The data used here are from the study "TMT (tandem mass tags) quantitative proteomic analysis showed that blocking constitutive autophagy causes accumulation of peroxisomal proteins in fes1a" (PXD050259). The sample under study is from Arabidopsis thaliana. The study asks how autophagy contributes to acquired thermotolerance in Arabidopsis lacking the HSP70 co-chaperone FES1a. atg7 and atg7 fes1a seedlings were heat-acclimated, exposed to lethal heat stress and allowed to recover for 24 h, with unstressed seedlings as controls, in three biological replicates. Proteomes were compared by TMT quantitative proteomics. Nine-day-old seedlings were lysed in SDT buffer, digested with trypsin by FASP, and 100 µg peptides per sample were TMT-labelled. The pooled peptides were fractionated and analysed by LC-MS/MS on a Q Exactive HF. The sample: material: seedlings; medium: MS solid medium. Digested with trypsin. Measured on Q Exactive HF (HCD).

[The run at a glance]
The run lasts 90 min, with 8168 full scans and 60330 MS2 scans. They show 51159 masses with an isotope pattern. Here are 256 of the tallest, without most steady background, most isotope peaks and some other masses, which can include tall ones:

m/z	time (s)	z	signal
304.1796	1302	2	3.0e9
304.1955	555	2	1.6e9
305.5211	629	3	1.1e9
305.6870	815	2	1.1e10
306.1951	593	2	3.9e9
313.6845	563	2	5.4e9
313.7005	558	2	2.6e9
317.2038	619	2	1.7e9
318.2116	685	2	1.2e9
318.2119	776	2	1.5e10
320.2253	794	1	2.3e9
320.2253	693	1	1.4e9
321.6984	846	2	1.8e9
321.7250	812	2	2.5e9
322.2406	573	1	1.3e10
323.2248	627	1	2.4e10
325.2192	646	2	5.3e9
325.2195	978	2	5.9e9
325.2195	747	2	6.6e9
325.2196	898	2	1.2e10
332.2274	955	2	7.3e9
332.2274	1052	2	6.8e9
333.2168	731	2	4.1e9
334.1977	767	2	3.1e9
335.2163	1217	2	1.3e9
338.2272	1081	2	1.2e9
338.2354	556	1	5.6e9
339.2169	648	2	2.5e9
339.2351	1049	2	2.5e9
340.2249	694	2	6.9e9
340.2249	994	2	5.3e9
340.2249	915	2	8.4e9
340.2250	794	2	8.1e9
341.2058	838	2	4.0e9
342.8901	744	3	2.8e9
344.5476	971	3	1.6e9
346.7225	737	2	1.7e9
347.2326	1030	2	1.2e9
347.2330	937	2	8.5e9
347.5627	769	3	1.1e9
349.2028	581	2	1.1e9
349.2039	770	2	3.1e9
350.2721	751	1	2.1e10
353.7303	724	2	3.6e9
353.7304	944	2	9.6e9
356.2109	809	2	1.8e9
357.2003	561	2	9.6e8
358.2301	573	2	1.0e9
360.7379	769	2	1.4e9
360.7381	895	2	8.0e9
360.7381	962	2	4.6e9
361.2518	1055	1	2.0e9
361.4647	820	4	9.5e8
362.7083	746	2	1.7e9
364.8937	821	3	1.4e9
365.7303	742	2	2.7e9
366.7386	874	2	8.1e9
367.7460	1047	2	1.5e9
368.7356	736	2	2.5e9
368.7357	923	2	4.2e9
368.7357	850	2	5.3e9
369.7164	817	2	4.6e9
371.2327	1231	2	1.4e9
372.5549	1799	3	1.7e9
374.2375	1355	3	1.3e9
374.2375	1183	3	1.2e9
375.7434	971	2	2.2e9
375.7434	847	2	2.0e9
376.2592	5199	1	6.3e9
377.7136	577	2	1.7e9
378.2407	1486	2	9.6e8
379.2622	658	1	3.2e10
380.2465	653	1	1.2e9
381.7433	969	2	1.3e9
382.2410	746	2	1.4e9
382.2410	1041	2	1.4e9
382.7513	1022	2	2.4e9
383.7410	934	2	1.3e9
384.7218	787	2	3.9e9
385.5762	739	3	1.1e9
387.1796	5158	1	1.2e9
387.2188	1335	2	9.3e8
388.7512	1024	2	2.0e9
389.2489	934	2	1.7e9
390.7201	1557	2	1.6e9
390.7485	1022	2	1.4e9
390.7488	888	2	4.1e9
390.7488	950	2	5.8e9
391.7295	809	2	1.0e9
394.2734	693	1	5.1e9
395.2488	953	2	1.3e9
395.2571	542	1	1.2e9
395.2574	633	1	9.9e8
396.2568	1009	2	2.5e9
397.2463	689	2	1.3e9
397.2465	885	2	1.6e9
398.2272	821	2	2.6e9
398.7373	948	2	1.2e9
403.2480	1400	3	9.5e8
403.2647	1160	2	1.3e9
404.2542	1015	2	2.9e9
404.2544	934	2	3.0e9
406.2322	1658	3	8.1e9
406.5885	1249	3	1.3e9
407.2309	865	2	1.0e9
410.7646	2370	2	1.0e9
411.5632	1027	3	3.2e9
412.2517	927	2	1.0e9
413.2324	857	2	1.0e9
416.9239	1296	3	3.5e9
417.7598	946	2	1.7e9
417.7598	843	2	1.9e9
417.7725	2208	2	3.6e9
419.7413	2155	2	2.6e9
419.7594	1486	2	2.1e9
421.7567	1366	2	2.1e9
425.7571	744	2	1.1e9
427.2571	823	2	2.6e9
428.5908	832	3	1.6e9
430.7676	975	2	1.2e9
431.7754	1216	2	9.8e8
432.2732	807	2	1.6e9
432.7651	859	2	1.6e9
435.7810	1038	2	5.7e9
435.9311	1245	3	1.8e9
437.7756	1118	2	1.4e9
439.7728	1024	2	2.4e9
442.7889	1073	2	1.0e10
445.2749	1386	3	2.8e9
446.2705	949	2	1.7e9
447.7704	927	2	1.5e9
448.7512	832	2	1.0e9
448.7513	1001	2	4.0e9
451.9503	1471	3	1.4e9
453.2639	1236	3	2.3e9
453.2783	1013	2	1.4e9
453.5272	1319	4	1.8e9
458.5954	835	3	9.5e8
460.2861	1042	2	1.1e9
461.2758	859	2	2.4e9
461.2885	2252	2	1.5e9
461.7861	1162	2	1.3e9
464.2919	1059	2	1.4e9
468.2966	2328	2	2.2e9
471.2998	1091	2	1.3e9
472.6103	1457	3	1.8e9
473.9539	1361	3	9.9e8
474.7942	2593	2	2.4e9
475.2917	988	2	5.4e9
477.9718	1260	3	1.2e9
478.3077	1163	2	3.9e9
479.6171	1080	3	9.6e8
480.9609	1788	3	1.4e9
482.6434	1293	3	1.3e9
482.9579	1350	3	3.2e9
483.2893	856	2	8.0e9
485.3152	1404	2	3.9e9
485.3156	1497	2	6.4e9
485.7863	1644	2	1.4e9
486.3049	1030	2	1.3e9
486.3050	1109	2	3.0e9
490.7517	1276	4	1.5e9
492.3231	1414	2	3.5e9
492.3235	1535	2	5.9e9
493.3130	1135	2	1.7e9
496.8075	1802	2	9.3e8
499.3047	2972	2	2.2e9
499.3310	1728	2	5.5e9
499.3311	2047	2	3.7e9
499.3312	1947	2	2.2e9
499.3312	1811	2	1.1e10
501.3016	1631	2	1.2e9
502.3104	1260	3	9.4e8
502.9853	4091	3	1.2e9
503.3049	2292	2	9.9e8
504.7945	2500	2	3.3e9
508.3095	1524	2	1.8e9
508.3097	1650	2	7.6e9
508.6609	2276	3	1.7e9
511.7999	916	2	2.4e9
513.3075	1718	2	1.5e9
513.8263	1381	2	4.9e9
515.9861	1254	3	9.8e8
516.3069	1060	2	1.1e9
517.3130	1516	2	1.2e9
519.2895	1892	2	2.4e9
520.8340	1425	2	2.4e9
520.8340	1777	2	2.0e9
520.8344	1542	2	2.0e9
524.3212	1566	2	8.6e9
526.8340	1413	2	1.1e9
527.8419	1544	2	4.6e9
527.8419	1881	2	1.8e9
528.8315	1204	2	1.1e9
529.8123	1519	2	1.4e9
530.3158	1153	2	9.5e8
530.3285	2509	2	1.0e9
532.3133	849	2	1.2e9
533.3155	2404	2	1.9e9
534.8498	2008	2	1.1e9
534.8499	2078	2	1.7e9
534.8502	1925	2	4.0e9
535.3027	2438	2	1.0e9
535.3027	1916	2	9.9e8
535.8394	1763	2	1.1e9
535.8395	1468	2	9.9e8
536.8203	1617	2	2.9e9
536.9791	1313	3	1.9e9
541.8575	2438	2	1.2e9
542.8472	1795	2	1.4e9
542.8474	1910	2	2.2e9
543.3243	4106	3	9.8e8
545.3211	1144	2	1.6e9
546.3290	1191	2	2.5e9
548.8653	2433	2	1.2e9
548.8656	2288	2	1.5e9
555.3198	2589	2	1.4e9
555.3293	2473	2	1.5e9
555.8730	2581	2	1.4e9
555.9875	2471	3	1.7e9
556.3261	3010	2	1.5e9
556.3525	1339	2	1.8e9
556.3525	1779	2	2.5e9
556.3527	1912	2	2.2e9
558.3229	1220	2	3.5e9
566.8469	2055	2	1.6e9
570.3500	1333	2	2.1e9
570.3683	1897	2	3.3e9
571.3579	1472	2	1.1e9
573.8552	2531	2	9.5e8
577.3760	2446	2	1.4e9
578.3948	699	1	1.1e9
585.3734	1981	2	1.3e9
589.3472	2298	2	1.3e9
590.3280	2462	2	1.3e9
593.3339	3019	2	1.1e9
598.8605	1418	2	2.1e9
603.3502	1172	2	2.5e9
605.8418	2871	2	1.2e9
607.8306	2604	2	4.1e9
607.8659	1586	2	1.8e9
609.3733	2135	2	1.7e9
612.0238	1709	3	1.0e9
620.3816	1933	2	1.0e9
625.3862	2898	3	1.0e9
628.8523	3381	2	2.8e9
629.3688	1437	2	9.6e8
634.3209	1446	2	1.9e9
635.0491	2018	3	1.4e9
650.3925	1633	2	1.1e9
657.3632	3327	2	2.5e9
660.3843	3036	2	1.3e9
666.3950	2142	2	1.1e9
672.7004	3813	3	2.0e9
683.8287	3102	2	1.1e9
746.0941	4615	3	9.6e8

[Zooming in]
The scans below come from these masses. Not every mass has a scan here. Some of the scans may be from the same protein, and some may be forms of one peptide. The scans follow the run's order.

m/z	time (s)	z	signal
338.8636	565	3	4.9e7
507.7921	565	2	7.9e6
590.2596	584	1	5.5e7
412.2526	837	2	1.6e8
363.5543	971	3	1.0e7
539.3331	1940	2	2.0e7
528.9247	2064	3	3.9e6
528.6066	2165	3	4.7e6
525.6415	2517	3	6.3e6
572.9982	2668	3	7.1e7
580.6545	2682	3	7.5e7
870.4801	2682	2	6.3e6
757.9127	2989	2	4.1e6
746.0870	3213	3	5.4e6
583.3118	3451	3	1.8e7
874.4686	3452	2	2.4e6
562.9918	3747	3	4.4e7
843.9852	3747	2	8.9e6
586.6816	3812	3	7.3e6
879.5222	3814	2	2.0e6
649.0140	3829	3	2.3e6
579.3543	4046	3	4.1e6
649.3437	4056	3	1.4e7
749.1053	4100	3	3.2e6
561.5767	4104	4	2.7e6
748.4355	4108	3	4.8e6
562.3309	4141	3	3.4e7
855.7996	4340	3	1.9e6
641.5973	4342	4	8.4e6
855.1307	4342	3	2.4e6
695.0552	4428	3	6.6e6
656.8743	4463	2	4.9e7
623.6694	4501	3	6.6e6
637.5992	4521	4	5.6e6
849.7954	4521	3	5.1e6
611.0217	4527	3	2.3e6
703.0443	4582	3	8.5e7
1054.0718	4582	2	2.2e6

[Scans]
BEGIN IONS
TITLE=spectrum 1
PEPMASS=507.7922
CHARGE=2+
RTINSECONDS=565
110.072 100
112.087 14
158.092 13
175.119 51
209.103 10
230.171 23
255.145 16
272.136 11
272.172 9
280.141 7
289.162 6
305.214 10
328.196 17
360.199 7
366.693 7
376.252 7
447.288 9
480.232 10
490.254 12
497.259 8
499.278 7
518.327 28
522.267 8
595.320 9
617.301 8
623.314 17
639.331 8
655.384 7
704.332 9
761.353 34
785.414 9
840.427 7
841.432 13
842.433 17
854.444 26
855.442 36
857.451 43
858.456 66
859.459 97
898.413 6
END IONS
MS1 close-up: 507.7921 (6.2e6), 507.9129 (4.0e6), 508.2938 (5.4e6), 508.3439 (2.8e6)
What each peak is: {"175.119": "y1 +R", "289.162": "y2 +N", "360.199": "y3 +A", "497.259": "y4 +H", "639.331": "y6 +AA", "376.252": "b1 +(+304.21)-A", "447.288": "b2 +A", "518.327": "b3 +A", "655.384": "b4 +H", "328.196": "b4^2+", "158.092": "y1-17", "272.136": "y2-17", "480.232": "y4-17", "499.278": "parent-17^2+", "280.141": "internal AAH", "110.072": "Imm-H", "112.087": "Imm-R-17", "305.214": "tag ion"}
Peptide: (+304.21)-AAAHANR
Confidence: 0.99
Alternative assignments: none

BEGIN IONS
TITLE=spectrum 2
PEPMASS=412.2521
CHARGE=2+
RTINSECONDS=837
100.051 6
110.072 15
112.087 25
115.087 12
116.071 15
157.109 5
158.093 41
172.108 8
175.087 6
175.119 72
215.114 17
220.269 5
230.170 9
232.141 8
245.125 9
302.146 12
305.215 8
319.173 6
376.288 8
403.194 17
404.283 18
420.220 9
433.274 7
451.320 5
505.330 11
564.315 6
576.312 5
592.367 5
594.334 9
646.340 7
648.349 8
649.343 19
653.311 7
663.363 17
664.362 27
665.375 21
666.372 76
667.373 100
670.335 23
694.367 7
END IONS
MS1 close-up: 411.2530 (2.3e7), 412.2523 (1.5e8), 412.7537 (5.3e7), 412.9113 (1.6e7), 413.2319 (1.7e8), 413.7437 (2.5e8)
What each peak is: no assignments
Peptide: not identified

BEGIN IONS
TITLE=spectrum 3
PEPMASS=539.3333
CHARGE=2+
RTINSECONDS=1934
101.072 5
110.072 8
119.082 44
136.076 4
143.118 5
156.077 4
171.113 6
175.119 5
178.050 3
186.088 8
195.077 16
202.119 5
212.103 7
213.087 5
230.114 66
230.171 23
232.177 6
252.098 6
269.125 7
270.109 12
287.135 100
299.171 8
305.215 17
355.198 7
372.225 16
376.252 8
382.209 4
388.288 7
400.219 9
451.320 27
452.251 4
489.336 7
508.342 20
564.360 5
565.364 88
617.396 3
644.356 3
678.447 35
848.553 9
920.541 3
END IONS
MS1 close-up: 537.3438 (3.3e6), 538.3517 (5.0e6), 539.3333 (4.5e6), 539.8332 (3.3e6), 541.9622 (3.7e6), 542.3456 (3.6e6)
What each peak is: {"451.320": "y1 +K(+304.21)", "508.342": "y2 +G", "565.364": "y3 +G", "678.447": "y4 +I", "848.553": "y6 +GL", "230.114": "b2 +TQ", "287.135": "b3 +G", "400.219": "b4 +L", "212.103": "b2-18", "213.087": "b2-17", "269.125": "b3-18", "270.109": "b3-17", "382.209": "b4-18", "202.119": "a2", "372.225": "a4", "143.118": "internal GL-28", "171.113": "internal GL", "186.088": "internal QG", "299.171": "internal QGL", "101.072": "Imm-Q", "305.215": "tag ion"}
Peptide: TQGLIGGK(+304.21)
Confidence: 0.99
Alternative assignments: none

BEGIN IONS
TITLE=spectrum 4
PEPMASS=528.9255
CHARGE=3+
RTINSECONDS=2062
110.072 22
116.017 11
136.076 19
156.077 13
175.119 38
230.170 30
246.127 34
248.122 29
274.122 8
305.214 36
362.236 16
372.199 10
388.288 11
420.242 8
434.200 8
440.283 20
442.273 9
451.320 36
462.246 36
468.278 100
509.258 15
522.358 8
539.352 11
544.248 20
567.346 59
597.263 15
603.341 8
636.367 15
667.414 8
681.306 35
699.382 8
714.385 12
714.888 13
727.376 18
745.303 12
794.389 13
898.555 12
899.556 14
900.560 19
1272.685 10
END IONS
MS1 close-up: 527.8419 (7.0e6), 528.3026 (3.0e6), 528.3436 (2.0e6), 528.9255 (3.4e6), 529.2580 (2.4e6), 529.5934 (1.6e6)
What each peak is: {"156.077": "y1 +H", "745.303": "y6", "468.278": "b1 +(+304.21)-Y", "567.346": "b2 +V", "727.376": "b3 +C(+57.02)", "509.258": "y4-64", "681.306": "y6-64", "794.389": "y7-64", "440.283": "a1", "539.352": "a2", "699.382": "a3", "110.072": "Imm-H", "136.076": "Imm-Y", "305.214": "tag ion"}
Peptide: (+304.21)-YVC(+57.02)LGDM(+15.99)NRH
Confidence: 0.99
Alternative assignments: none

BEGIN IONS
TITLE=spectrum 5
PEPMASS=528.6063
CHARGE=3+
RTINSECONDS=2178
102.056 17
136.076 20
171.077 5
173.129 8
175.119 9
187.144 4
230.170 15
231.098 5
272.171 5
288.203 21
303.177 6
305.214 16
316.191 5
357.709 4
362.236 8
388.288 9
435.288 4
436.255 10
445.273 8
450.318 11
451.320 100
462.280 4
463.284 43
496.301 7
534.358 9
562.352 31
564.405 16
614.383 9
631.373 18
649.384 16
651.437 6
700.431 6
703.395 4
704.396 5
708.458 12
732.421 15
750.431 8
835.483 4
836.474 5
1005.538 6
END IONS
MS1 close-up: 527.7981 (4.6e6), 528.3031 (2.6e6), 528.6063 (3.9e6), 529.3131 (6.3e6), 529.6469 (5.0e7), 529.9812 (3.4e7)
What each peak is: {"451.320": "y1 +K(+304.21)", "614.383": "y2 +Y", "436.255": "b1 +(+304.21)-M", "136.076": "Imm-Y", "305.214": "tag ion"}
Peptide: (+304.21)-MM(+15.99)GDSGAYK(+304.21)
Confidence: 0.40
Alternative assignments: none

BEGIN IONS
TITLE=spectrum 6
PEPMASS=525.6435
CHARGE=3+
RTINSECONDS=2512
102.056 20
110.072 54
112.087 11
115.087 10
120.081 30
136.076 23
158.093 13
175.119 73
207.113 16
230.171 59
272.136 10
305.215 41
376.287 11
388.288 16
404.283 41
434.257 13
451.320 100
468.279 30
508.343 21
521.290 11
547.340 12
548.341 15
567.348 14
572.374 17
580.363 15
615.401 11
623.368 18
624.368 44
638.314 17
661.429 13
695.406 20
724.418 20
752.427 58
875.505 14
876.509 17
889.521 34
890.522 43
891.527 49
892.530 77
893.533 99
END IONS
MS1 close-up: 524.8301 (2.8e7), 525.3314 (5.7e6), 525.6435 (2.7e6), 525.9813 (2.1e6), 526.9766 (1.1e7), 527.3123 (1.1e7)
What each peak is: {"451.320": "y1 +K(+304.21)", "580.363": "y2 +E", "724.418": "y4 +GS", "468.279": "b1 +(+304.21)-Y", "567.348": "b2 +V", "624.368": "b3 +G", "695.406": "b4 +A", "752.427": "b5 +G", "102.056": "Imm-E", "136.076": "Imm-Y", "305.215": "tag ion"}
Peptide: (+304.21)-YVGAGVGSEK(+304.21)
Confidence: 0.90
Alternative assignments: none

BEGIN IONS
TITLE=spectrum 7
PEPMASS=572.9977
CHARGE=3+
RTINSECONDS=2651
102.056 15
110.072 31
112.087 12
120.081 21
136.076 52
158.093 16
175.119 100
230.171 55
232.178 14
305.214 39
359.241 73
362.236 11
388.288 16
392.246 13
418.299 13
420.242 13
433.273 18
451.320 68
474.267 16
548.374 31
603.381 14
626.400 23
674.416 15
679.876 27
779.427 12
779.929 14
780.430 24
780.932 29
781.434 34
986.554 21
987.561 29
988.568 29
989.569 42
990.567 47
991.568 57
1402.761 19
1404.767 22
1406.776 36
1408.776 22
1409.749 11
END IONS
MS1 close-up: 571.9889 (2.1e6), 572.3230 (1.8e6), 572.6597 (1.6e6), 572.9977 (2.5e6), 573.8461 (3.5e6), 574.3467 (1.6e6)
What each peak is: {"175.119": "y1 +R", "359.241": "y3 +AI", "474.267": "y4 +D", "679.876": "b6^2+", "158.093": "y1-17", "102.056": "Imm-E", "112.087": "Imm-R-17", "120.081": "Imm-F", "305.214": "tag ion"}
Peptide: (+304.21)-FK(+304.21)TEEDAIR
Confidence: 0.90
Alternative assignments: none

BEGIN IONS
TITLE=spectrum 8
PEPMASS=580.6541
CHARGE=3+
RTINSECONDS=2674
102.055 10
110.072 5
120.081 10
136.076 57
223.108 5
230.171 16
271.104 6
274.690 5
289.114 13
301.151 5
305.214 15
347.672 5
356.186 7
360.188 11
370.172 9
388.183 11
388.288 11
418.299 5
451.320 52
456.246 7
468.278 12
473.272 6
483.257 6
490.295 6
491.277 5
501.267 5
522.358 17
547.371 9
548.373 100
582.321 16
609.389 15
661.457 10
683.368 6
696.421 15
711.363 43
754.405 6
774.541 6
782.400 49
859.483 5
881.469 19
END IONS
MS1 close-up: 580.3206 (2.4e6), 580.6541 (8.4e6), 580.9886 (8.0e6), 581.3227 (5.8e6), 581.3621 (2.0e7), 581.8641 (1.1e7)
What each peak is: {"451.320": "y1 +K(+304.21)", "522.358": "y2 +A", "609.389": "y3 +S", "696.421": "y4 +S", "859.483": "y5 +Y", "468.278": "b1 +(+304.21)-Y", "582.321": "b2 +N", "711.363": "b3 +E", "782.400": "b4 +A", "881.469": "b5 +V", "683.368": "a3", "754.405": "a4", "102.055": "Imm-E", "136.076": "Imm-Y", "305.214": "tag ion"}
Peptide: (+304.21)-YNEAVYSSAK(+304.21)
Confidence: 0.99
Alternative assignments: none

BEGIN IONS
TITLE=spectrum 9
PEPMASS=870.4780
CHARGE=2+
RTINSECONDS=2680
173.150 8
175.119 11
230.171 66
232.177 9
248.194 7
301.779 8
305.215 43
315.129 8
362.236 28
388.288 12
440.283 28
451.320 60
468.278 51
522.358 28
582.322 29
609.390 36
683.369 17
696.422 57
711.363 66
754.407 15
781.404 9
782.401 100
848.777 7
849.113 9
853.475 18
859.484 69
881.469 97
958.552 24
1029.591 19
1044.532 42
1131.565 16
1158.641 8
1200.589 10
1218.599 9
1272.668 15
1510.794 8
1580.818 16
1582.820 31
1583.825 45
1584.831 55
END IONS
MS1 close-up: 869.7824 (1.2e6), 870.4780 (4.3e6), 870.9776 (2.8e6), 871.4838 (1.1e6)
The same neutral mass as scan 8, in a different charge state and at about the same time. Shared peaks include that scan's b3, b4, b5, y1, y2, y3, y4 and y5.
What each peak is: {"451.320": "y1 +K(+304.21)", "522.358": "y2 +A", "609.390": "y3 +S", "696.422": "y4 +S", "859.484": "y5 +Y", "958.552": "y6 +V", "1029.591": "y7 +A", "1158.641": "y8 +E", "1272.668": "y9 +N", "468.278": "b1 +(+304.21)-Y", "582.322": "b2 +N", "711.363": "b3 +E", "782.401": "b4 +A", "881.469": "b5 +V", "1044.532": "b6 +Y", "1131.565": "b7 +S", "1218.599": "b8 +S", "1200.589": "b8-18", "440.283": "a1", "683.369": "a3", "754.407": "a4", "853.475": "a5", "315.129": "internal NEA", "305.215": "tag ion"}
Peptide: (+304.21)-YNEAVYSSAK(+304.21)
Confidence: 0.99
Alternative assignments: none

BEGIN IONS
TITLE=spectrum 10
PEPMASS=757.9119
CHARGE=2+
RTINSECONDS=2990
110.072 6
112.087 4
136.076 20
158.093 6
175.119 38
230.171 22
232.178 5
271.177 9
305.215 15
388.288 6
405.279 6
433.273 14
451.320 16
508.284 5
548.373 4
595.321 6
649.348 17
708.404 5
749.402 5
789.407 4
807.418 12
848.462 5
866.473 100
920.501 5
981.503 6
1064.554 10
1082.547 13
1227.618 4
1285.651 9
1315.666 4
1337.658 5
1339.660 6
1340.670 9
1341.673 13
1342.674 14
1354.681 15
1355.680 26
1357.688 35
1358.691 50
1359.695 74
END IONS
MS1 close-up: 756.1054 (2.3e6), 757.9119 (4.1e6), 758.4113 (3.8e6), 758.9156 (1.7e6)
What each peak is: {"175.119": "y1 +R", "508.284": "y4 +GYI", "595.321": "y5 +S", "708.404": "y6 +L", "866.473": "y8 +GT", "981.503": "y9 +D", "1082.547": "y10 +T", "433.273": "b1 +(+304.21)-Q", "649.348": "b3 +TD", "807.418": "b5 +GT", "920.501": "b6 +L", "1064.554": "b8 +SG", "1227.618": "b9 +Y", "158.093": "y1-17", "271.177": "y2-17", "848.462": "y8-18", "789.407": "b5-18", "405.279": "a1", "749.402": "parent-17^2+", "112.087": "Imm-R-17", "136.076": "Imm-Y", "305.215": "tag ion"}
Peptide: (+304.21)-QTDGTLSGYIR
Confidence: 0.99
Alternative assignments: none

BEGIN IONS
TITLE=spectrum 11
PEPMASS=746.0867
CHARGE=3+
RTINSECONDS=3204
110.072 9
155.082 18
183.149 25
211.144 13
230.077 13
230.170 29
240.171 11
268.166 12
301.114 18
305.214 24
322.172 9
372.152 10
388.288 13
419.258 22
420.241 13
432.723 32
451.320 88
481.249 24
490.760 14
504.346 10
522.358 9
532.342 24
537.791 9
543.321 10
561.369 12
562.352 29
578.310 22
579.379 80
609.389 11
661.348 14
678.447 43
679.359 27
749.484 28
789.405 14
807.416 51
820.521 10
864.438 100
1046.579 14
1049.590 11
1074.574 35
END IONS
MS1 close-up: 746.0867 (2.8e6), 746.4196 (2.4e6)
What each peak is: {"451.320": "y1 +K(+304.21)", "579.379": "y2 +Q", "678.447": "y3 +V", "749.484": "y4 +A", "820.521": "y5 +A", "1049.590": "y7 +ND", "420.241": "b1 +(+304.21)-D", "578.310": "b3 +GT", "679.359": "b4 +T", "807.416": "b5 +Q", "864.438": "b6 +G", "1074.574": "b8 +PL", "561.369": "y2-18", "562.352": "y2-17", "661.348": "b4-18", "789.405": "b5-18", "1046.579": "a8", "155.082": "internal GP", "183.149": "internal PL-28", "211.144": "internal PL", "230.077": "internal ND", "268.166": "internal GPL", "301.114": "internal NDA", "372.152": "internal NDAA", "305.214": "tag ion"}
Peptide: (+304.21)-DGTTQGPLINDAAVQK(+304.21)
Confidence: 0.99
Alternative assignments: none

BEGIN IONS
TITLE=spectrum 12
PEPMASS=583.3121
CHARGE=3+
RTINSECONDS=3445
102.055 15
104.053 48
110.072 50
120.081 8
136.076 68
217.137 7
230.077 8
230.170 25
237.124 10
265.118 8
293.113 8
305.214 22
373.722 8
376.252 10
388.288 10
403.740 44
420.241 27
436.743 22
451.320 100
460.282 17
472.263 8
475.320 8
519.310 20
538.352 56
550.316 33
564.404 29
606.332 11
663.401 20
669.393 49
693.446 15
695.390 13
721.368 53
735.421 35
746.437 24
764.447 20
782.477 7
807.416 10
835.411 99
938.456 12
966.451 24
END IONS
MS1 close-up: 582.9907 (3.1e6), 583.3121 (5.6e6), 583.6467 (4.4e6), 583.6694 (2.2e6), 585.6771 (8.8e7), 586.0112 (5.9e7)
What each peak is: {"451.320": "y1 +K(+304.21)", "538.352": "y2 +S", "669.393": "y3 +M", "782.477": "y4 +I", "420.241": "b1 +(+304.21)-D", "519.310": "b2 +V", "721.368": "b4 +SD", "835.411": "b5 +N", "966.451": "b6 +M", "807.416": "a5", "938.456": "a6", "230.077": "internal DN", "104.053": "Imm-M", "305.214": "tag ion"}
Peptide: (+304.21)-DVSDNMIMSK(+304.21)
Confidence: 0.99
Alternative assignments: none
Likely also present: (+304.21)-SGTITYEELK(+304.21) (3+, m/z 583.67): b3 550.316, y2 564.404, b4 663.401, y3 693.446, b5 764.447

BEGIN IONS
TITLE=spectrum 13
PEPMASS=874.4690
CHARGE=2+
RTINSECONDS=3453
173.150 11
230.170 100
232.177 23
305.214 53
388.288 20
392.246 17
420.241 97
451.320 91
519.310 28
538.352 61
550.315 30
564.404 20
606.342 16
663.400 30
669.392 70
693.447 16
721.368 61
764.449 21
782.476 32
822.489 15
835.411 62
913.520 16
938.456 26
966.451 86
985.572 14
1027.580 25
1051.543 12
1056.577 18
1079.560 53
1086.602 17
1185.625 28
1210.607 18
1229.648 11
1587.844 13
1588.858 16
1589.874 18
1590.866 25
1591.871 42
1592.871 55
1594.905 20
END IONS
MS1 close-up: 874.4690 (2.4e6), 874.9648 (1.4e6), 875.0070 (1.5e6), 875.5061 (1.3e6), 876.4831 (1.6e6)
Same neutral mass as scan 12, at another charge and at about the same time. Recurring here: scan 12's b2, b4, b5, b6, y1, y2, y3 and y4.
What each peak is: {"451.320": "y1 +K(+304.21)", "538.352": "y2 +S", "669.392": "y3 +M", "782.476": "y4 +I", "913.520": "y5 +M", "420.241": "b1 +(+304.21)-D", "519.310": "b2 +V", "606.342": "b3 +S", "721.368": "b4 +D", "835.411": "b5 +N", "966.451": "b6 +M", "392.246": "a1", "938.456": "a6", "305.214": "tag ion"}
Peptide: (+304.21)-DVSDNMIMSK(+304.21)
Confidence: 0.99
Alternative assignments: none

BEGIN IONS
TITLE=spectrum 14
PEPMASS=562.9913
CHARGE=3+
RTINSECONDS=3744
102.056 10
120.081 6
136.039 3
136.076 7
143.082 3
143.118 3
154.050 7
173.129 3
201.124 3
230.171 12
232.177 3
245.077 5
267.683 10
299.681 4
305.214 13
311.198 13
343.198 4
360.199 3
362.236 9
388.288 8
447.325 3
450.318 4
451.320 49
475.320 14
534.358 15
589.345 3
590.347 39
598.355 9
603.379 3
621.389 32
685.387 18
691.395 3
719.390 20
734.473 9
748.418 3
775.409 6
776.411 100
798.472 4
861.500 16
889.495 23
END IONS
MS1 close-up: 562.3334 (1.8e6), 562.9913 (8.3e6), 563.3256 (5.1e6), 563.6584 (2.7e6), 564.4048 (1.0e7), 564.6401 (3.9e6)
What each peak is: {"451.320": "y1 +K(+304.21)", "598.355": "y2 +M(+15.99)", "299.681": "y2^2+", "685.387": "y3 +S", "343.198": "y3^2+", "798.472": "y4 +L", "362.236": "b1 +(+304.21)-G", "475.320": "b2 +L", "590.347": "b3 +D", "719.390": "b4 +E", "776.411": "b5 +G", "889.495": "b6 +I", "534.358": "y2-64", "267.683": "y2-64^2+", "621.389": "y3-64", "311.198": "y3-64^2+", "734.473": "y4-64", "447.325": "a2", "691.395": "a4", "748.418": "a5", "861.500": "a6", "173.129": "internal LS-28", "201.124": "internal LS", "245.077": "internal DE", "102.056": "Imm-E", "305.214": "tag ion"}
Peptide: (+304.21)-GLDEGILSM(+15.99)K(+304.21)
Confidence: 0.99
Alternative assignments: none

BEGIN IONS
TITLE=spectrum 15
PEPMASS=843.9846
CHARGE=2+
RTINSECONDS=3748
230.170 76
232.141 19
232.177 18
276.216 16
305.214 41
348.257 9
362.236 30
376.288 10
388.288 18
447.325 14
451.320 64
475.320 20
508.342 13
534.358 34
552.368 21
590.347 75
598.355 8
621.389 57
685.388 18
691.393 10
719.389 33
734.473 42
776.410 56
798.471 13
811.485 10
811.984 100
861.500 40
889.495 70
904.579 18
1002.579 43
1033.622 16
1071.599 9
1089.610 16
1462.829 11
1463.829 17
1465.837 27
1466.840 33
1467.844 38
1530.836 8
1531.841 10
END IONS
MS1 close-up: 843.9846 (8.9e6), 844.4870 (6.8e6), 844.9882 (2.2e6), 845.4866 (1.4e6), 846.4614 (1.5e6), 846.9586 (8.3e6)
The same neutral mass as scan 14, in a different charge state and at about the same time. The peaks in common include that scan's b3, b4, b5, b6, y1, y2, y3 and y4.
What each peak is: {"451.320": "y1 +K(+304.21)", "598.355": "y2 +M(+15.99)", "685.388": "y3 +S", "798.471": "y4 +L", "362.236": "b1 +(+304.21)-G", "475.320": "b2 +L", "590.347": "b3 +D", "719.389": "b4 +E", "776.410": "b5 +G", "889.495": "b6 +I", "1002.579": "b7 +L", "1089.610": "b8 +S", "534.358": "y2-64", "621.389": "y3-64", "734.473": "y4-64", "904.579": "y6-64", "1033.622": "y7-64", "1071.599": "b8-18", "447.325": "a2", "691.393": "a4", "861.500": "a6", "811.984": "parent-64^2+", "305.214": "tag ion"}
Peptide: (+304.21)-GLDEGILSM(+15.99)K(+304.21)
Confidence: 0.99
Alternative assignments: none

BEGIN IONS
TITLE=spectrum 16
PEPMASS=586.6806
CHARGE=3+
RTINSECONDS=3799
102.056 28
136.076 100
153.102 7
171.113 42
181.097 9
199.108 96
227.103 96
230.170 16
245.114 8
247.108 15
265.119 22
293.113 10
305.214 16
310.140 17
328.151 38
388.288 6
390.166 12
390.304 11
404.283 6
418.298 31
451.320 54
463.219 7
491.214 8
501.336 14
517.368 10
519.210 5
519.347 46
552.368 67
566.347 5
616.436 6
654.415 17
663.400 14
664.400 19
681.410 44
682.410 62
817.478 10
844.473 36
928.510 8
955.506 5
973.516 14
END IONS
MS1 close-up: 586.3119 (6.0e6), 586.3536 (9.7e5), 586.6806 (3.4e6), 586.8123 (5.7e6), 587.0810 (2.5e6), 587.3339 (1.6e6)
What each peak is: {"451.320": "y1 +K(+304.21)", "566.347": "y2 +D", "404.283": "b1 +(+304.21)-V", "517.368": "b2 +L", "616.436": "b3 +V", "136.076": "Imm-Y", "305.214": "tag ion"}
Peptide: (+304.21)-VLVQDGIYDK(+304.21)
Confidence: 0.95
Alternative assignments: none

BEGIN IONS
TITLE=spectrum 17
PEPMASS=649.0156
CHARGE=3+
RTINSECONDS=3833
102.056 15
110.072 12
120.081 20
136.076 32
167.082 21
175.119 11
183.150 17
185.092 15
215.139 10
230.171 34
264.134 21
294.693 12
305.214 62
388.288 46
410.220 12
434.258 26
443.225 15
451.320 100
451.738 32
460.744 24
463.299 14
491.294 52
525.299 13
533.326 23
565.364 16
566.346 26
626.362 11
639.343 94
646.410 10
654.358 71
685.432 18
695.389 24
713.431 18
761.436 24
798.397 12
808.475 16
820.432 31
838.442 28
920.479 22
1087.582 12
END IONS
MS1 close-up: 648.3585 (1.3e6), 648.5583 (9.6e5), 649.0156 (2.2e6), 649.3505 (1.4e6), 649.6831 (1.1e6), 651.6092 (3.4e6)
What each peak is: {"451.320": "y1 +K(+304.21)", "565.364": "y2 +N", "491.294": "b1 +(+304.21)-W", "654.358": "b2 +Y", "838.442": "b4 +PS", "820.432": "b4-18", "463.299": "a1", "626.362": "a2", "102.056": "Imm-E", "136.076": "Imm-Y", "305.214": "tag ion"}
Peptide: (+304.21)-WYPSIEEGNNK(+304.21)
Confidence: 0.99
Alternative assignments: none

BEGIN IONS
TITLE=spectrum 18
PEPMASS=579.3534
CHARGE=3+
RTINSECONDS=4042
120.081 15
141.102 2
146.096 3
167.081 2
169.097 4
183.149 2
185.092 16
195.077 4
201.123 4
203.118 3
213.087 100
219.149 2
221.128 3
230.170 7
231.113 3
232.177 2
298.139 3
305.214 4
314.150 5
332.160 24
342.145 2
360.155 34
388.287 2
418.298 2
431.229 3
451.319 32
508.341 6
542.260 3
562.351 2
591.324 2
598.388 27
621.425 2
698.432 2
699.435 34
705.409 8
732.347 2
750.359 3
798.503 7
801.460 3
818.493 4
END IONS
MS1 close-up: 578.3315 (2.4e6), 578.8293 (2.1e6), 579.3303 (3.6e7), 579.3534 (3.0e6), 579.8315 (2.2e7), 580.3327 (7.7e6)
What each peak is: {"451.319": "y1 +K(+304.21)", "508.341": "y2 +G", "621.425": "y3 +I", "418.298": "b1 +(+304.21)-I", "705.409": "b4 +TGE", "818.493": "b5 +I", "305.214": "tag ion"}
Peptide: (+304.21)-ITGEIPAEIGK(+304.21)
Confidence: 0.90
Alternative assignments: none

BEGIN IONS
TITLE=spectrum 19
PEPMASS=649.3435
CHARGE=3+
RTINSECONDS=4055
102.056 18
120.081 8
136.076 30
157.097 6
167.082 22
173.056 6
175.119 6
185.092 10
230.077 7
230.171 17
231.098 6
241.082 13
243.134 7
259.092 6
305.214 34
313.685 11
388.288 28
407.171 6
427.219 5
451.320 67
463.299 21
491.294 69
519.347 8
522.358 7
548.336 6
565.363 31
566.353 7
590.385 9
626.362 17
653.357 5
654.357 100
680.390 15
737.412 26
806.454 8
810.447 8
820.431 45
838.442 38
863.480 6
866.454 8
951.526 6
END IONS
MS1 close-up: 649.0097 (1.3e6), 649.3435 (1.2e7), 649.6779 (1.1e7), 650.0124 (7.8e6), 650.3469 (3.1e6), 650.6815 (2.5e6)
Relative to scan 17, this peptide measures about 0.98 Da heavier. Shared peaks include that scan's b1, b2, b4, y1 and y2.
What each peak is: {"451.320": "y1 +K(+304.21)", "565.363": "y2 +N", "680.390": "y3 +N(+0.98)", "737.412": "y4 +G", "866.454": "y5 +E", "491.294": "b1 +(+304.21)-W", "654.357": "b2 +Y", "838.442": "b4 +PS", "951.526": "b5 +I", "548.336": "y2-17", "820.431": "b4-18", "463.299": "a1", "626.362": "a2", "810.447": "a4", "157.097": "internal PS-28", "167.082": "internal PS-18", "173.056": "internal GN(+0.98)", "185.092": "internal PS", "230.077": "internal N(+0.98)N", "231.098": "internal EE-28", "241.082": "internal EE-18", "243.134": "internal IE", "259.092": "internal EE", "427.219": "internal PSIE", "102.056": "Imm-E", "136.076": "Imm-Y", "305.214": "tag ion"}
Peptide: (+304.21)-WYPSIEEGN(+0.98)NK(+304.21)
Confidence: 0.85
Alternative assignments: (+304.21)-WYPSIEEGNN(+0.98)K(+304.21) (prob. 0.10)

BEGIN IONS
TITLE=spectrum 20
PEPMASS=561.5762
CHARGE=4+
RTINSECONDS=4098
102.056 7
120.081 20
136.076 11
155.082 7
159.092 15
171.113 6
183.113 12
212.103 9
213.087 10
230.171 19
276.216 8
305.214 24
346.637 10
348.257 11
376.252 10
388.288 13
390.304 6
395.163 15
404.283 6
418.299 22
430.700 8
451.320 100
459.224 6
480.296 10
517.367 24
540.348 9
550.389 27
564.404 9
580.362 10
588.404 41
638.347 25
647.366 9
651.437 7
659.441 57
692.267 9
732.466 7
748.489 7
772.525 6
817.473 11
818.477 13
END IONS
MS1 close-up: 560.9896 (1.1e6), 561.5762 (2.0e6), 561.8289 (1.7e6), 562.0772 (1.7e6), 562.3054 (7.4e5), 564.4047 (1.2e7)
What each peak is: {"451.320": "y1 +K(+304.21)", "550.389": "y2 +V", "651.437": "y3 +T", "748.489": "y4 +P", "480.296": "y7^2+ +PGG", "418.299": "b1 +(+304.21)-L", "517.367": "b2 +V", "588.404": "b3 +A", "659.441": "b4 +A", "772.525": "b5 +I", "390.304": "a1", "155.082": "internal PG", "171.113": "internal VA", "212.103": "internal PGG", "213.087": "internal PD", "305.214": "tag ion"}
Peptide: (+304.21)-LVAAIDGQPDPGGPTVK(+304.21)
Confidence: 0.99
Alternative assignments: none

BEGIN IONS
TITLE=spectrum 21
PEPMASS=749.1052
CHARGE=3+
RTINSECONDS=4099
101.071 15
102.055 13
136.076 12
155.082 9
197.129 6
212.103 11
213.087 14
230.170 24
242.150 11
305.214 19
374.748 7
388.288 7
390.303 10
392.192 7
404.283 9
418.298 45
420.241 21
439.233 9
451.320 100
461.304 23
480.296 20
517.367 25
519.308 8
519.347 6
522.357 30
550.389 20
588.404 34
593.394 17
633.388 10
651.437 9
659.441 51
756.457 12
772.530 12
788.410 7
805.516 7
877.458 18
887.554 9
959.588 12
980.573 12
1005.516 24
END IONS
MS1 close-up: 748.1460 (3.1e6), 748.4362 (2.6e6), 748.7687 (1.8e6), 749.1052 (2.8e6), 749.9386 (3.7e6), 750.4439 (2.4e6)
What each peak is: {"451.320": "y1 +K(+304.21)", "550.389": "y2 +V", "651.437": "y3 +T", "374.748": "y4^2+ +P", "805.516": "y5 +G", "959.588": "y7 +PG", "480.296": "y7^2+", "418.298": "b1 +(+304.21)-L", "517.367": "b2 +V", "588.404": "b3 +A", "659.441": "b4 +A", "772.530": "b5 +I", "887.554": "b6 +D", "390.303": "a1", "155.082": "internal PG", "212.103": "internal PGG", "213.087": "internal PD", "242.150": "internal VAA", "101.071": "Imm-Q", "305.214": "tag ion"}
Peptide: (+304.21)-LVAAIDGQPDPGGPTVK(+304.21) isolated at M+2
Confidence: 0.99
Alternative assignments: none

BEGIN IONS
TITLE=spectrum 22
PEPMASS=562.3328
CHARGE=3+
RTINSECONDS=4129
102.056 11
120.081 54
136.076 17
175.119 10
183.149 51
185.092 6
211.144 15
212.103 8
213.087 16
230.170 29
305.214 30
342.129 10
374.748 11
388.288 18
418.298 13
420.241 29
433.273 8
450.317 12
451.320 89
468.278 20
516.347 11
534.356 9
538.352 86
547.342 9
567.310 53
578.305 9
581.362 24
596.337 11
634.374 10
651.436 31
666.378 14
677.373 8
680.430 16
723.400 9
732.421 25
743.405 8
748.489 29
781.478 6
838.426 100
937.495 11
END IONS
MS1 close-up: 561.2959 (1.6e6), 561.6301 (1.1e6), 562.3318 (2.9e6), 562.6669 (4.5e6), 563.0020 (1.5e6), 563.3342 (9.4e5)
What each peak is: {"451.320": "y1 +K(+304.21)", "538.352": "y2 +S", "651.436": "y3 +L", "748.489": "y4 +P", "374.748": "y4^2+", "420.241": "b1 +(+304.21)-D", "567.310": "b2 +F", "666.378": "b3 +V", "723.400": "b4 +G", "838.426": "b5 +D", "937.495": "b6 +V", "183.149": "internal PL-28", "211.144": "internal PL", "120.081": "Imm-F", "305.214": "tag ion"}
Peptide: (+304.21)-DFVGDVPLSK(+304.21)
Confidence: 0.99
Alternative assignments: none

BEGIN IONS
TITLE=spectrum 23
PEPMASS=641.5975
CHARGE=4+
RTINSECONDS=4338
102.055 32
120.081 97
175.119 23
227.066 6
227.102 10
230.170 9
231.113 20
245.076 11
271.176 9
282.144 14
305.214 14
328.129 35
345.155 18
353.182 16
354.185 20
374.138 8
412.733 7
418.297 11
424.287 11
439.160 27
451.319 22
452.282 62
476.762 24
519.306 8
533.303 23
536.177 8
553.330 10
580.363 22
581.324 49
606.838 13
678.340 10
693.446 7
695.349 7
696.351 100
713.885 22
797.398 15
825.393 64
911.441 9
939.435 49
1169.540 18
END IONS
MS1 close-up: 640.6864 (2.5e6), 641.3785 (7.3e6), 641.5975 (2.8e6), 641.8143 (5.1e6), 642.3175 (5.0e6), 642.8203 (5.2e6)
What each peak is: {"451.319": "y1 +K(+304.21)", "580.363": "y2 +E", "693.446": "y3 +I", "418.297": "b1 +(+304.21)-L", "412.733": "b5^2+", "476.762": "b6^2+ +Q", "533.303": "b7^2+ +L", "606.838": "b8^2+ +F", "713.885": "b10^2+ +VD", "374.138": "internal PEM(+15.99)", "102.055": "Imm-E", "120.081": "Imm-F", "305.214": "tag ion"}
Peptide: (+304.21)-LPHGDQLFVDAPEM(+15.99)IEK(+304.21)
Confidence: 0.99
Alternative assignments: none

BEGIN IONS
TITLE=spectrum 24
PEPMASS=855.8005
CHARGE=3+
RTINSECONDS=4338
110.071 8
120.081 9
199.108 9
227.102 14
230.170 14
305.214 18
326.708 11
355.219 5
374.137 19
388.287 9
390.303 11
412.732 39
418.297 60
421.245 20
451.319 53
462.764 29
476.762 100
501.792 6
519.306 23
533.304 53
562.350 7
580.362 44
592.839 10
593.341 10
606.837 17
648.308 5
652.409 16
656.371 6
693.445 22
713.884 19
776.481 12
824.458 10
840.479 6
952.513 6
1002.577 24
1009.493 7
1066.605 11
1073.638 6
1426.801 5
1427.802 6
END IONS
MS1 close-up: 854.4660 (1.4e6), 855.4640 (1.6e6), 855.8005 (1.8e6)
What each peak is: {"451.319": "y1 +K(+304.21)", "580.362": "y2 +E", "693.445": "y3 +I", "840.479": "y4 +M(+15.99)", "418.297": "b1 +(+304.21)-L", "652.409": "b3 +PH", "326.708": "b3^2+", "355.219": "b4^2+ +G", "824.458": "b5 +D", "412.732": "b5^2+", "952.513": "b6 +Q", "476.762": "b6^2+", "533.304": "b7^2+ +L", "606.837": "b8^2+ +F", "656.371": "b9^2+ +V", "713.884": "b10^2+ +D", "562.350": "y2-18", "776.481": "y4-64", "1002.577": "y6-64", "390.303": "a1", "199.108": "internal PE-28", "227.102": "internal PE", "374.137": "internal PEM(+15.99)", "648.308": "internal PHGDQL", "110.071": "Imm-H", "120.081": "Imm-F", "305.214": "tag ion"}
Peptide: (+304.21)-LPHGDQLFVDAPEM(+15.99)IEK(+304.21) isolated at M+2
Confidence: 0.99
Alternative assignments: none

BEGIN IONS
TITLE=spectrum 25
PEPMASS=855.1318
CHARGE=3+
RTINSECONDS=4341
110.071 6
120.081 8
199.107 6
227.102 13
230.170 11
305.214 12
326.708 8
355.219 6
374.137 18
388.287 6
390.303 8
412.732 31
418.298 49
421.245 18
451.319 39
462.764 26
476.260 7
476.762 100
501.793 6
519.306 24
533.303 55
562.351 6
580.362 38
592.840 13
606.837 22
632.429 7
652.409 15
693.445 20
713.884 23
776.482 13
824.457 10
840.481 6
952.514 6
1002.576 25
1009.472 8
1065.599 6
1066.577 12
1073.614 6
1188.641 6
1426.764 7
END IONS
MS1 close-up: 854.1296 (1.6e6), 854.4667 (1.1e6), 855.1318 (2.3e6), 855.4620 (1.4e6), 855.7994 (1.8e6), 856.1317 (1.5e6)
The same neutral mass as scan 23, at another charge and at about the same time. The peaks in common include that scan's b5^2+, b6^2+, b7^2+, b8^2+, b10^2+, y1, y2 and y3.
What each peak is: {"451.319": "y1 +K(+304.21)", "580.362": "y2 +E", "693.445": "y3 +I", "840.481": "y4 +M(+15.99)", "1066.577": "y6 +PE", "418.298": "b1 +(+304.21)-L", "652.409": "b3 +PH", "326.708": "b3^2+", "355.219": "b4^2+ +G", "824.457": "b5 +D", "412.732": "b5^2+", "952.514": "b6 +Q", "476.762": "b6^2+", "1065.599": "b7 +L", "533.303": "b7^2+", "606.837": "b8^2+ +F", "1426.764": "b10 +VD", "713.884": "b10^2+", "562.351": "y2-18", "776.482": "y4-64", "476.260": "y5-18^2+", "1002.576": "y6-64", "1073.614": "y7-64", "1188.641": "y8-64", "390.303": "a1", "199.107": "internal PE-28", "227.102": "internal PE", "374.137": "internal PEM(+15.99)", "110.071": "Imm-H", "120.081": "Imm-F", "305.214": "tag ion"}
Peptide: (+304.21)-LPHGDQLFVDAPEM(+15.99)IEK(+304.21)
Confidence: 0.99
Alternative assignments: none

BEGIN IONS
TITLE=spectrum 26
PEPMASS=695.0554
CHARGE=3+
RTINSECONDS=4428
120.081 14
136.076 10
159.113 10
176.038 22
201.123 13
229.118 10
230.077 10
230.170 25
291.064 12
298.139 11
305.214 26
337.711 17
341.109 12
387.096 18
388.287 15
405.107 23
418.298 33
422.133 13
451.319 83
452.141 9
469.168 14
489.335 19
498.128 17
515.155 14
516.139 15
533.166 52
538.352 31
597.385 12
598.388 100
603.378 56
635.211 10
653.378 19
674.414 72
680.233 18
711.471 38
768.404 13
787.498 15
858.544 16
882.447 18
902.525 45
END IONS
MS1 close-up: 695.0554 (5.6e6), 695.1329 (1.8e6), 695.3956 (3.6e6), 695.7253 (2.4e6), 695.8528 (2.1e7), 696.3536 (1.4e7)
What each peak is: {"451.319": "y1 +K(+304.21)", "538.352": "y2 +S", "653.378": "y3 +D", "768.404": "y4 +D", "882.447": "y5 +N", "418.298": "b1 +(+304.21)-I", "489.335": "b2 +A", "603.378": "b3 +N", "674.414": "b4 +A", "787.498": "b5 +L", "902.525": "b6 +D", "201.123": "internal LS", "229.118": "internal LD", "230.077": "internal ND", "305.214": "tag ion"}
Peptide: (+304.21)-IANALDLSVNDDSK(+304.21)
Confidence: 0.99
Alternative assignments: none

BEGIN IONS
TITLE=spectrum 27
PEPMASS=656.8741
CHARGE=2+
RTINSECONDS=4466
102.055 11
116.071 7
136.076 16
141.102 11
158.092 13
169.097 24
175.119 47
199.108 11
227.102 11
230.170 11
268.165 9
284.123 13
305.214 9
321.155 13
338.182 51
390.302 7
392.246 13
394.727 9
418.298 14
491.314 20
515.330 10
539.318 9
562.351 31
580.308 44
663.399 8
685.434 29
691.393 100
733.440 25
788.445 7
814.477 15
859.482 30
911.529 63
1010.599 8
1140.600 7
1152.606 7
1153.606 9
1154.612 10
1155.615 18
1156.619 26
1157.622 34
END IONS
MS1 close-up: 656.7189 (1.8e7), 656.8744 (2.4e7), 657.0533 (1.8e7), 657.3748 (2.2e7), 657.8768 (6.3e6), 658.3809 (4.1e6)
What each peak is: {"175.119": "y1 +R", "338.182": "y2 +Y", "580.308": "y4 +LE", "418.298": "b1 +(+304.21)-L", "733.440": "b4 +LSD", "158.092": "y1-17", "321.155": "y2-17", "390.302": "a1", "102.055": "Imm-E", "136.076": "Imm-Y", "305.214": "tag ion"}
Peptide: (+304.21)-LLSDLEYR
Confidence: 0.99
Alternative assignments: none

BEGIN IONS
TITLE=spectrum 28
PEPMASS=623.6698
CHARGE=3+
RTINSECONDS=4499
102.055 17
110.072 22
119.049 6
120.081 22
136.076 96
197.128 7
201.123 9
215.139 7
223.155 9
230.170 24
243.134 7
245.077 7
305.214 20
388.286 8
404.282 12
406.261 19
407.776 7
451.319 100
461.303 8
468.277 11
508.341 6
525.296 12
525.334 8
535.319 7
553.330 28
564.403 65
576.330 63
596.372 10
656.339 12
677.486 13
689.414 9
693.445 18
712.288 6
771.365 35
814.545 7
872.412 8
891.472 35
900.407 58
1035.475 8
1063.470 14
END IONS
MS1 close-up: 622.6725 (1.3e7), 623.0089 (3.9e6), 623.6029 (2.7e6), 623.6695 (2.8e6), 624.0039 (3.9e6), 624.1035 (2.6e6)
What each peak is: {"451.319": "y1 +K(+304.21)", "564.403": "y2 +I", "693.445": "y3 +E", "468.277": "b1 +(+304.21)-Y", "525.296": "b2 +G", "656.339": "b3 +M", "771.365": "b4 +D", "900.407": "b5 +E", "1063.470": "b6 +Y", "872.412": "a5", "1035.475": "a6", "215.139": "internal LE-28", "243.134": "internal LE", "245.077": "internal DE", "102.055": "Imm-E", "136.076": "Imm-Y", "305.214": "tag ion"}
Peptide: (+304.21)-YGMDEYLEIK(+304.21)
Confidence: 0.99
Alternative assignments: none

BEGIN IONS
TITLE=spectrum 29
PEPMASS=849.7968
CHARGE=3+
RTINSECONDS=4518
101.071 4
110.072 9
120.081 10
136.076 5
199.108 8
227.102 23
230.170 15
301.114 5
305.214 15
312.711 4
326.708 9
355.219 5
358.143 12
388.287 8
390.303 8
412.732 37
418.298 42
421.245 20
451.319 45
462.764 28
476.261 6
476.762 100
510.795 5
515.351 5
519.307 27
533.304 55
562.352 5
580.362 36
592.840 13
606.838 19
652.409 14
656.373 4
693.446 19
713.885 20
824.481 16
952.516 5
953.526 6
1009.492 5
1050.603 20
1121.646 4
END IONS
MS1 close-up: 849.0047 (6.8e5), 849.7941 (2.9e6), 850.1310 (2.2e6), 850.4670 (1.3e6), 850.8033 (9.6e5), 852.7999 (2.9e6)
Against scan 23, this peptide measures about 15.99 Da lighter. The peaks in common include that scan's b5^2+, b6^2+, b7^2+, b8^2+, b10^2+, y1, y2 and y3.
What each peak is: {"451.319": "y1 +K(+304.21)", "580.362": "y2 +E", "693.446": "y3 +I", "824.481": "y4 +M", "953.526": "y5 +E", "418.298": "b1 +(+304.21)-L", "515.351": "b2 +P", "652.409": "b3 +H", "326.708": "b3^2+", "355.219": "b4^2+ +G", "412.732": "b5^2+ +D", "952.516": "b6 +Q", "476.762": "b6^2+", "533.304": "b7^2+ +L", "606.838": "b8^2+ +F", "656.373": "b9^2+ +V", "713.885": "b10^2+ +D", "562.352": "y2-18", "390.303": "a1", "199.108": "internal PE-28", "227.102": "internal PE", "301.114": "internal GDQ", "358.143": "internal PEM", "101.071": "Imm-Q", "110.072": "Imm-H", "120.081": "Imm-F", "305.214": "tag ion"}
Peptide: (+304.21)-LPHGDQLFVDAPEMIEK(+304.21)
Confidence: 0.99
Alternative assignments: none

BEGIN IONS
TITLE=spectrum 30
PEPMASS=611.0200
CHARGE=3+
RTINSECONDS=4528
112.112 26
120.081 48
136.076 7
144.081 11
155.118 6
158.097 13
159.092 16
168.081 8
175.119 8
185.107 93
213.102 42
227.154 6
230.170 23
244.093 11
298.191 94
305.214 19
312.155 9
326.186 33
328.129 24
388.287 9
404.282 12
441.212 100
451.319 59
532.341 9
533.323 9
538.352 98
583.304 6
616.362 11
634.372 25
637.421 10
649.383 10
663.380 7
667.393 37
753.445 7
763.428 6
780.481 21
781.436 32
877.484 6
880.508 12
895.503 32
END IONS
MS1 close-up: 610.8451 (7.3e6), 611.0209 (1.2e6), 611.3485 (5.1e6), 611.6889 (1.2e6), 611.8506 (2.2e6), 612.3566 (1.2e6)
What each peak is: {"451.319": "y1 +K(+304.21)", "538.352": "y2 +S", "637.421": "y3 +V", "404.282": "b1 +(+304.21)-V", "533.323": "b2 +E", "634.372": "b3 +T", "781.436": "b4 +F", "880.508": "b5 +V", "616.362": "b3-18", "763.428": "b4-18", "753.445": "a4", "120.081": "Imm-F", "305.214": "tag ion"}
Peptide: (+304.21)-VETFVQDAVSK(+304.21)
Confidence: 0.99
Alternative assignments: none

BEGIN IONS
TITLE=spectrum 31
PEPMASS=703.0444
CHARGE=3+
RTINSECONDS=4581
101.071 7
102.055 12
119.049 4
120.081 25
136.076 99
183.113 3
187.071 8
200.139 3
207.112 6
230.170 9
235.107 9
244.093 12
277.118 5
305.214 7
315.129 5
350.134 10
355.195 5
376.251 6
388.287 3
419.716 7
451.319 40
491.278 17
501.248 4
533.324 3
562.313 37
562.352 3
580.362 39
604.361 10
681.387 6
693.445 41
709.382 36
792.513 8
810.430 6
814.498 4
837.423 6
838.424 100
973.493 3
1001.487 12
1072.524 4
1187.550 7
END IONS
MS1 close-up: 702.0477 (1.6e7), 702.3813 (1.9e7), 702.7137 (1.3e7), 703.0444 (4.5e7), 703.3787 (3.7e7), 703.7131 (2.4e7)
What each peak is: {"451.319": "y1 +K(+304.21)", "580.362": "y2 +E", "693.445": "y3 +L", "792.513": "y4 +V", "376.251": "b1 +(+304.21)-A", "491.278": "b2 +D", "562.313": "b3 +A", "709.382": "b4 +F", "838.424": "b5 +E", "1001.487": "b6 +Y", "1072.524": "b7 +A", "1187.550": "b8 +D", "562.352": "y2-18", "681.387": "a4", "810.430": "a5", "973.493": "a6", "187.071": "internal DA", "207.112": "internal YA-28", "235.107": "internal YA", "244.093": "internal DQ", "277.118": "internal FE", "315.129": "internal ADQ", "350.134": "internal YAD", "101.071": "Imm-Q", "102.055": "Imm-E", "120.081": "Imm-F", "136.076": "Imm-Y", "305.214": "tag ion"}
Peptide: (+304.21)-ADAFEYADQVLEK(+304.21)
Confidence: 0.99
Alternative assignments: none

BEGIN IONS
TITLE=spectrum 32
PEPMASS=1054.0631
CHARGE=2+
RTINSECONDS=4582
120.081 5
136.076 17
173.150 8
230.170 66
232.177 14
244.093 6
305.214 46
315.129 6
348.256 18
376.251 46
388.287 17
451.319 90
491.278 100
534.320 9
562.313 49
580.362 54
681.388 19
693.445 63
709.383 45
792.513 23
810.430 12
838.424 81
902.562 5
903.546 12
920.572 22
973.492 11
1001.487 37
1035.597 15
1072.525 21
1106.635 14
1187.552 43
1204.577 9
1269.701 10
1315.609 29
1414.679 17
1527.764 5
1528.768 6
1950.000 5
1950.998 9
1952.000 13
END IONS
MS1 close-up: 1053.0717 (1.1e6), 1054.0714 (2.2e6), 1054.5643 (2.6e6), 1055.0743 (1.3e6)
Same neutral mass as scan 31, in a different charge state and at about the same time. Shared peaks include that scan's b5, b6, b7, b8, y1, y2, y3 and y4.
What each peak is: {"451.319": "y1 +K(+304.21)", "580.362": "y2 +E", "693.445": "y3 +L", "792.513": "y4 +V", "920.572": "y5 +Q", "1035.597": "y6 +D", "1106.635": "y7 +A", "1269.701": "y8 +Y", "376.251": "b1 +(+304.21)-A", "491.278": "b2 +D", "562.313": "b3 +A", "709.383": "b4 +F", "838.424": "b5 +E", "1001.487": "b6 +Y", "1072.525": "b7 +A", "1187.552": "b8 +D", "1315.609": "b9 +Q", "1414.679": "b10 +V", "1527.764": "b11 +L", "902.562": "y5-18", "903.546": "y5-17", "348.256": "a1", "534.320": "a3", "681.388": "a4", "810.430": "a5", "973.492": "a6", "244.093": "internal DQ", "315.129": "internal ADQ", "120.081": "Imm-F", "136.076": "Imm-Y", "305.214": "tag ion", "1528.768": "b11 isotope"}
Peptide: (+304.21)-ADAFEYADQVLEK(+304.21)
Confidence: 0.99
Alternative assignments: none

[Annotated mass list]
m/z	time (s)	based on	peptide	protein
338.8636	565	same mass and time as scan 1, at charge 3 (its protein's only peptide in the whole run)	(+304.21)-AAAHANR	PDIL5-2 (rests on one peptide)
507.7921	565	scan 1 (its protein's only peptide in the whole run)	(+304.21)-AAAHANR	PDIL5-2 (rests on one peptide)
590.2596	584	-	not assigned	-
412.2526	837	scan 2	not assigned	-
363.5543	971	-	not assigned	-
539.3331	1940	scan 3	TQGLIGGK(+304.21)	ALDH5F1
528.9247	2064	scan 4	(+304.21)-YVC(+57.02)LGDM(+15.99)NRH	ALDH5F1
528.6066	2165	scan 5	(+304.21)-MM(+15.99)GDSGAYK(+304.21) (only a guess)	PUMP1, if the peptide is right
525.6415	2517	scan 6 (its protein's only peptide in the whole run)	(+304.21)-YVGAGVGSEK(+304.21)	Uncharacterized GPI-anchored protein At5g19230-like domain-containing protein (A0A178WIR6) (rests on one peptide)
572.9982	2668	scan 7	(+304.21)-FK(+304.21)TEEDAIR	ALDH5F1
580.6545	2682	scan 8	(+304.21)-YNEAVYSSAK(+304.21)	At1g54780
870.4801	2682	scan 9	(+304.21)-YNEAVYSSAK(+304.21)	At1g54780
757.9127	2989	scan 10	(+304.21)-QTDGTLSGYIR	At4g31490
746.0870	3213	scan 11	(+304.21)-DGTTQGPLINDAAVQK(+304.21)	ALDH5F1
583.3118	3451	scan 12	(+304.21)-DVSDNMIMSK(+304.21)	ALDH5F1
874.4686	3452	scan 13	(+304.21)-DVSDNMIMSK(+304.21)	ALDH5F1
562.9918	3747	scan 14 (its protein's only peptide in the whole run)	(+304.21)-GLDEGILSM(+15.99)K(+304.21)	FKBP16-3 (rests on one peptide)
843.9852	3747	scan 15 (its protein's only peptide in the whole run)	(+304.21)-GLDEGILSM(+15.99)K(+304.21)	FKBP16-3 (rests on one peptide)
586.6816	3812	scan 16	(+304.21)-VLVQDGIYDK(+304.21)	ALDH5F1
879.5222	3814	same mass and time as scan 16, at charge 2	(+304.21)-VLVQDGIYDK(+304.21)	ALDH5F1
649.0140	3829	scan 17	(+304.21)-WYPSIEEGNNK(+304.21)	At1g54780
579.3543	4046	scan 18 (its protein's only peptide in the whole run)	(+304.21)-ITGEIPAEIGK(+304.21)	DRT100 (rests on one peptide)
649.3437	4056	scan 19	(+304.21)-WYPSIEEGN(+0.98)NK(+304.21) (site uncertain)	At1g54780
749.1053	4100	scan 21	(+304.21)-LVAAIDGQPDPGGPTVK(+304.21) isolated at M+2	At1g54780
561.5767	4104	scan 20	(+304.21)-LVAAIDGQPDPGGPTVK(+304.21)	At1g54780
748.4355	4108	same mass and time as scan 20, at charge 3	(+304.21)-LVAAIDGQPDPGGPTVK(+304.21)	At1g54780
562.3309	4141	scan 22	(+304.21)-DFVGDVPLSK(+304.21)	PUMP1
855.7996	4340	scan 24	(+304.21)-LPHGDQLFVDAPEM(+15.99)IEK(+304.21) isolated at M+2	At4g31490
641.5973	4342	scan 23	(+304.21)-LPHGDQLFVDAPEM(+15.99)IEK(+304.21)	At4g31490
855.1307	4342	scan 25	(+304.21)-LPHGDQLFVDAPEM(+15.99)IEK(+304.21)	At4g31490
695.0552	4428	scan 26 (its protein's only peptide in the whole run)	(+304.21)-IANALDLSVNDDSK(+304.21)	At3g48380 (rests on one peptide)
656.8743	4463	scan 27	(+304.21)-LLSDLEYR	At1g54780
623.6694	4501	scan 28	(+304.21)-YGMDEYLEIK(+304.21)	ALDH5F1
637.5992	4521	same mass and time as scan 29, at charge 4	(+304.21)-LPHGDQLFVDAPEMIEK(+304.21)	At4g31490
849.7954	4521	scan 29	(+304.21)-LPHGDQLFVDAPEMIEK(+304.21)	At4g31490
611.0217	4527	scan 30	(+304.21)-VETFVQDAVSK(+304.21)	ALDH5F1
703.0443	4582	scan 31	(+304.21)-ADAFEYADQVLEK(+304.21)	At1g54780
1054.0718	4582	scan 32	(+304.21)-ADAFEYADQVLEK(+304.21)	At1g54780

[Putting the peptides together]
- Scans 3, 4, 7, 11, 12, 13, 16, 28 and 30: 8 peptides of Succinate-semialdehyde dehydrogenase, mitochondrial (ALDH5F1, Q9SAK4). These scans cover residues 53-60, 337-346, 366-392, 417-426, 439-447 and 509-528 of its 528 residues.
- Scans 8, 9, 17, 19, 20, 21, 27, 31 and 32: 5 peptides of UPF0603 protein At1g54780, chloroplastic (At1g54780, Q9ZVL6). These scans cover residues 118-125, 142-165, 211-220 and 222-238 of its 285 residues.
- Scans 10, 23, 24, 25 and 29: 2 peptides of Coatomer subunit beta-2 (At4g31490, Q9SV20). These scans cover residues 161-177 and 914-924 of its 948 residues.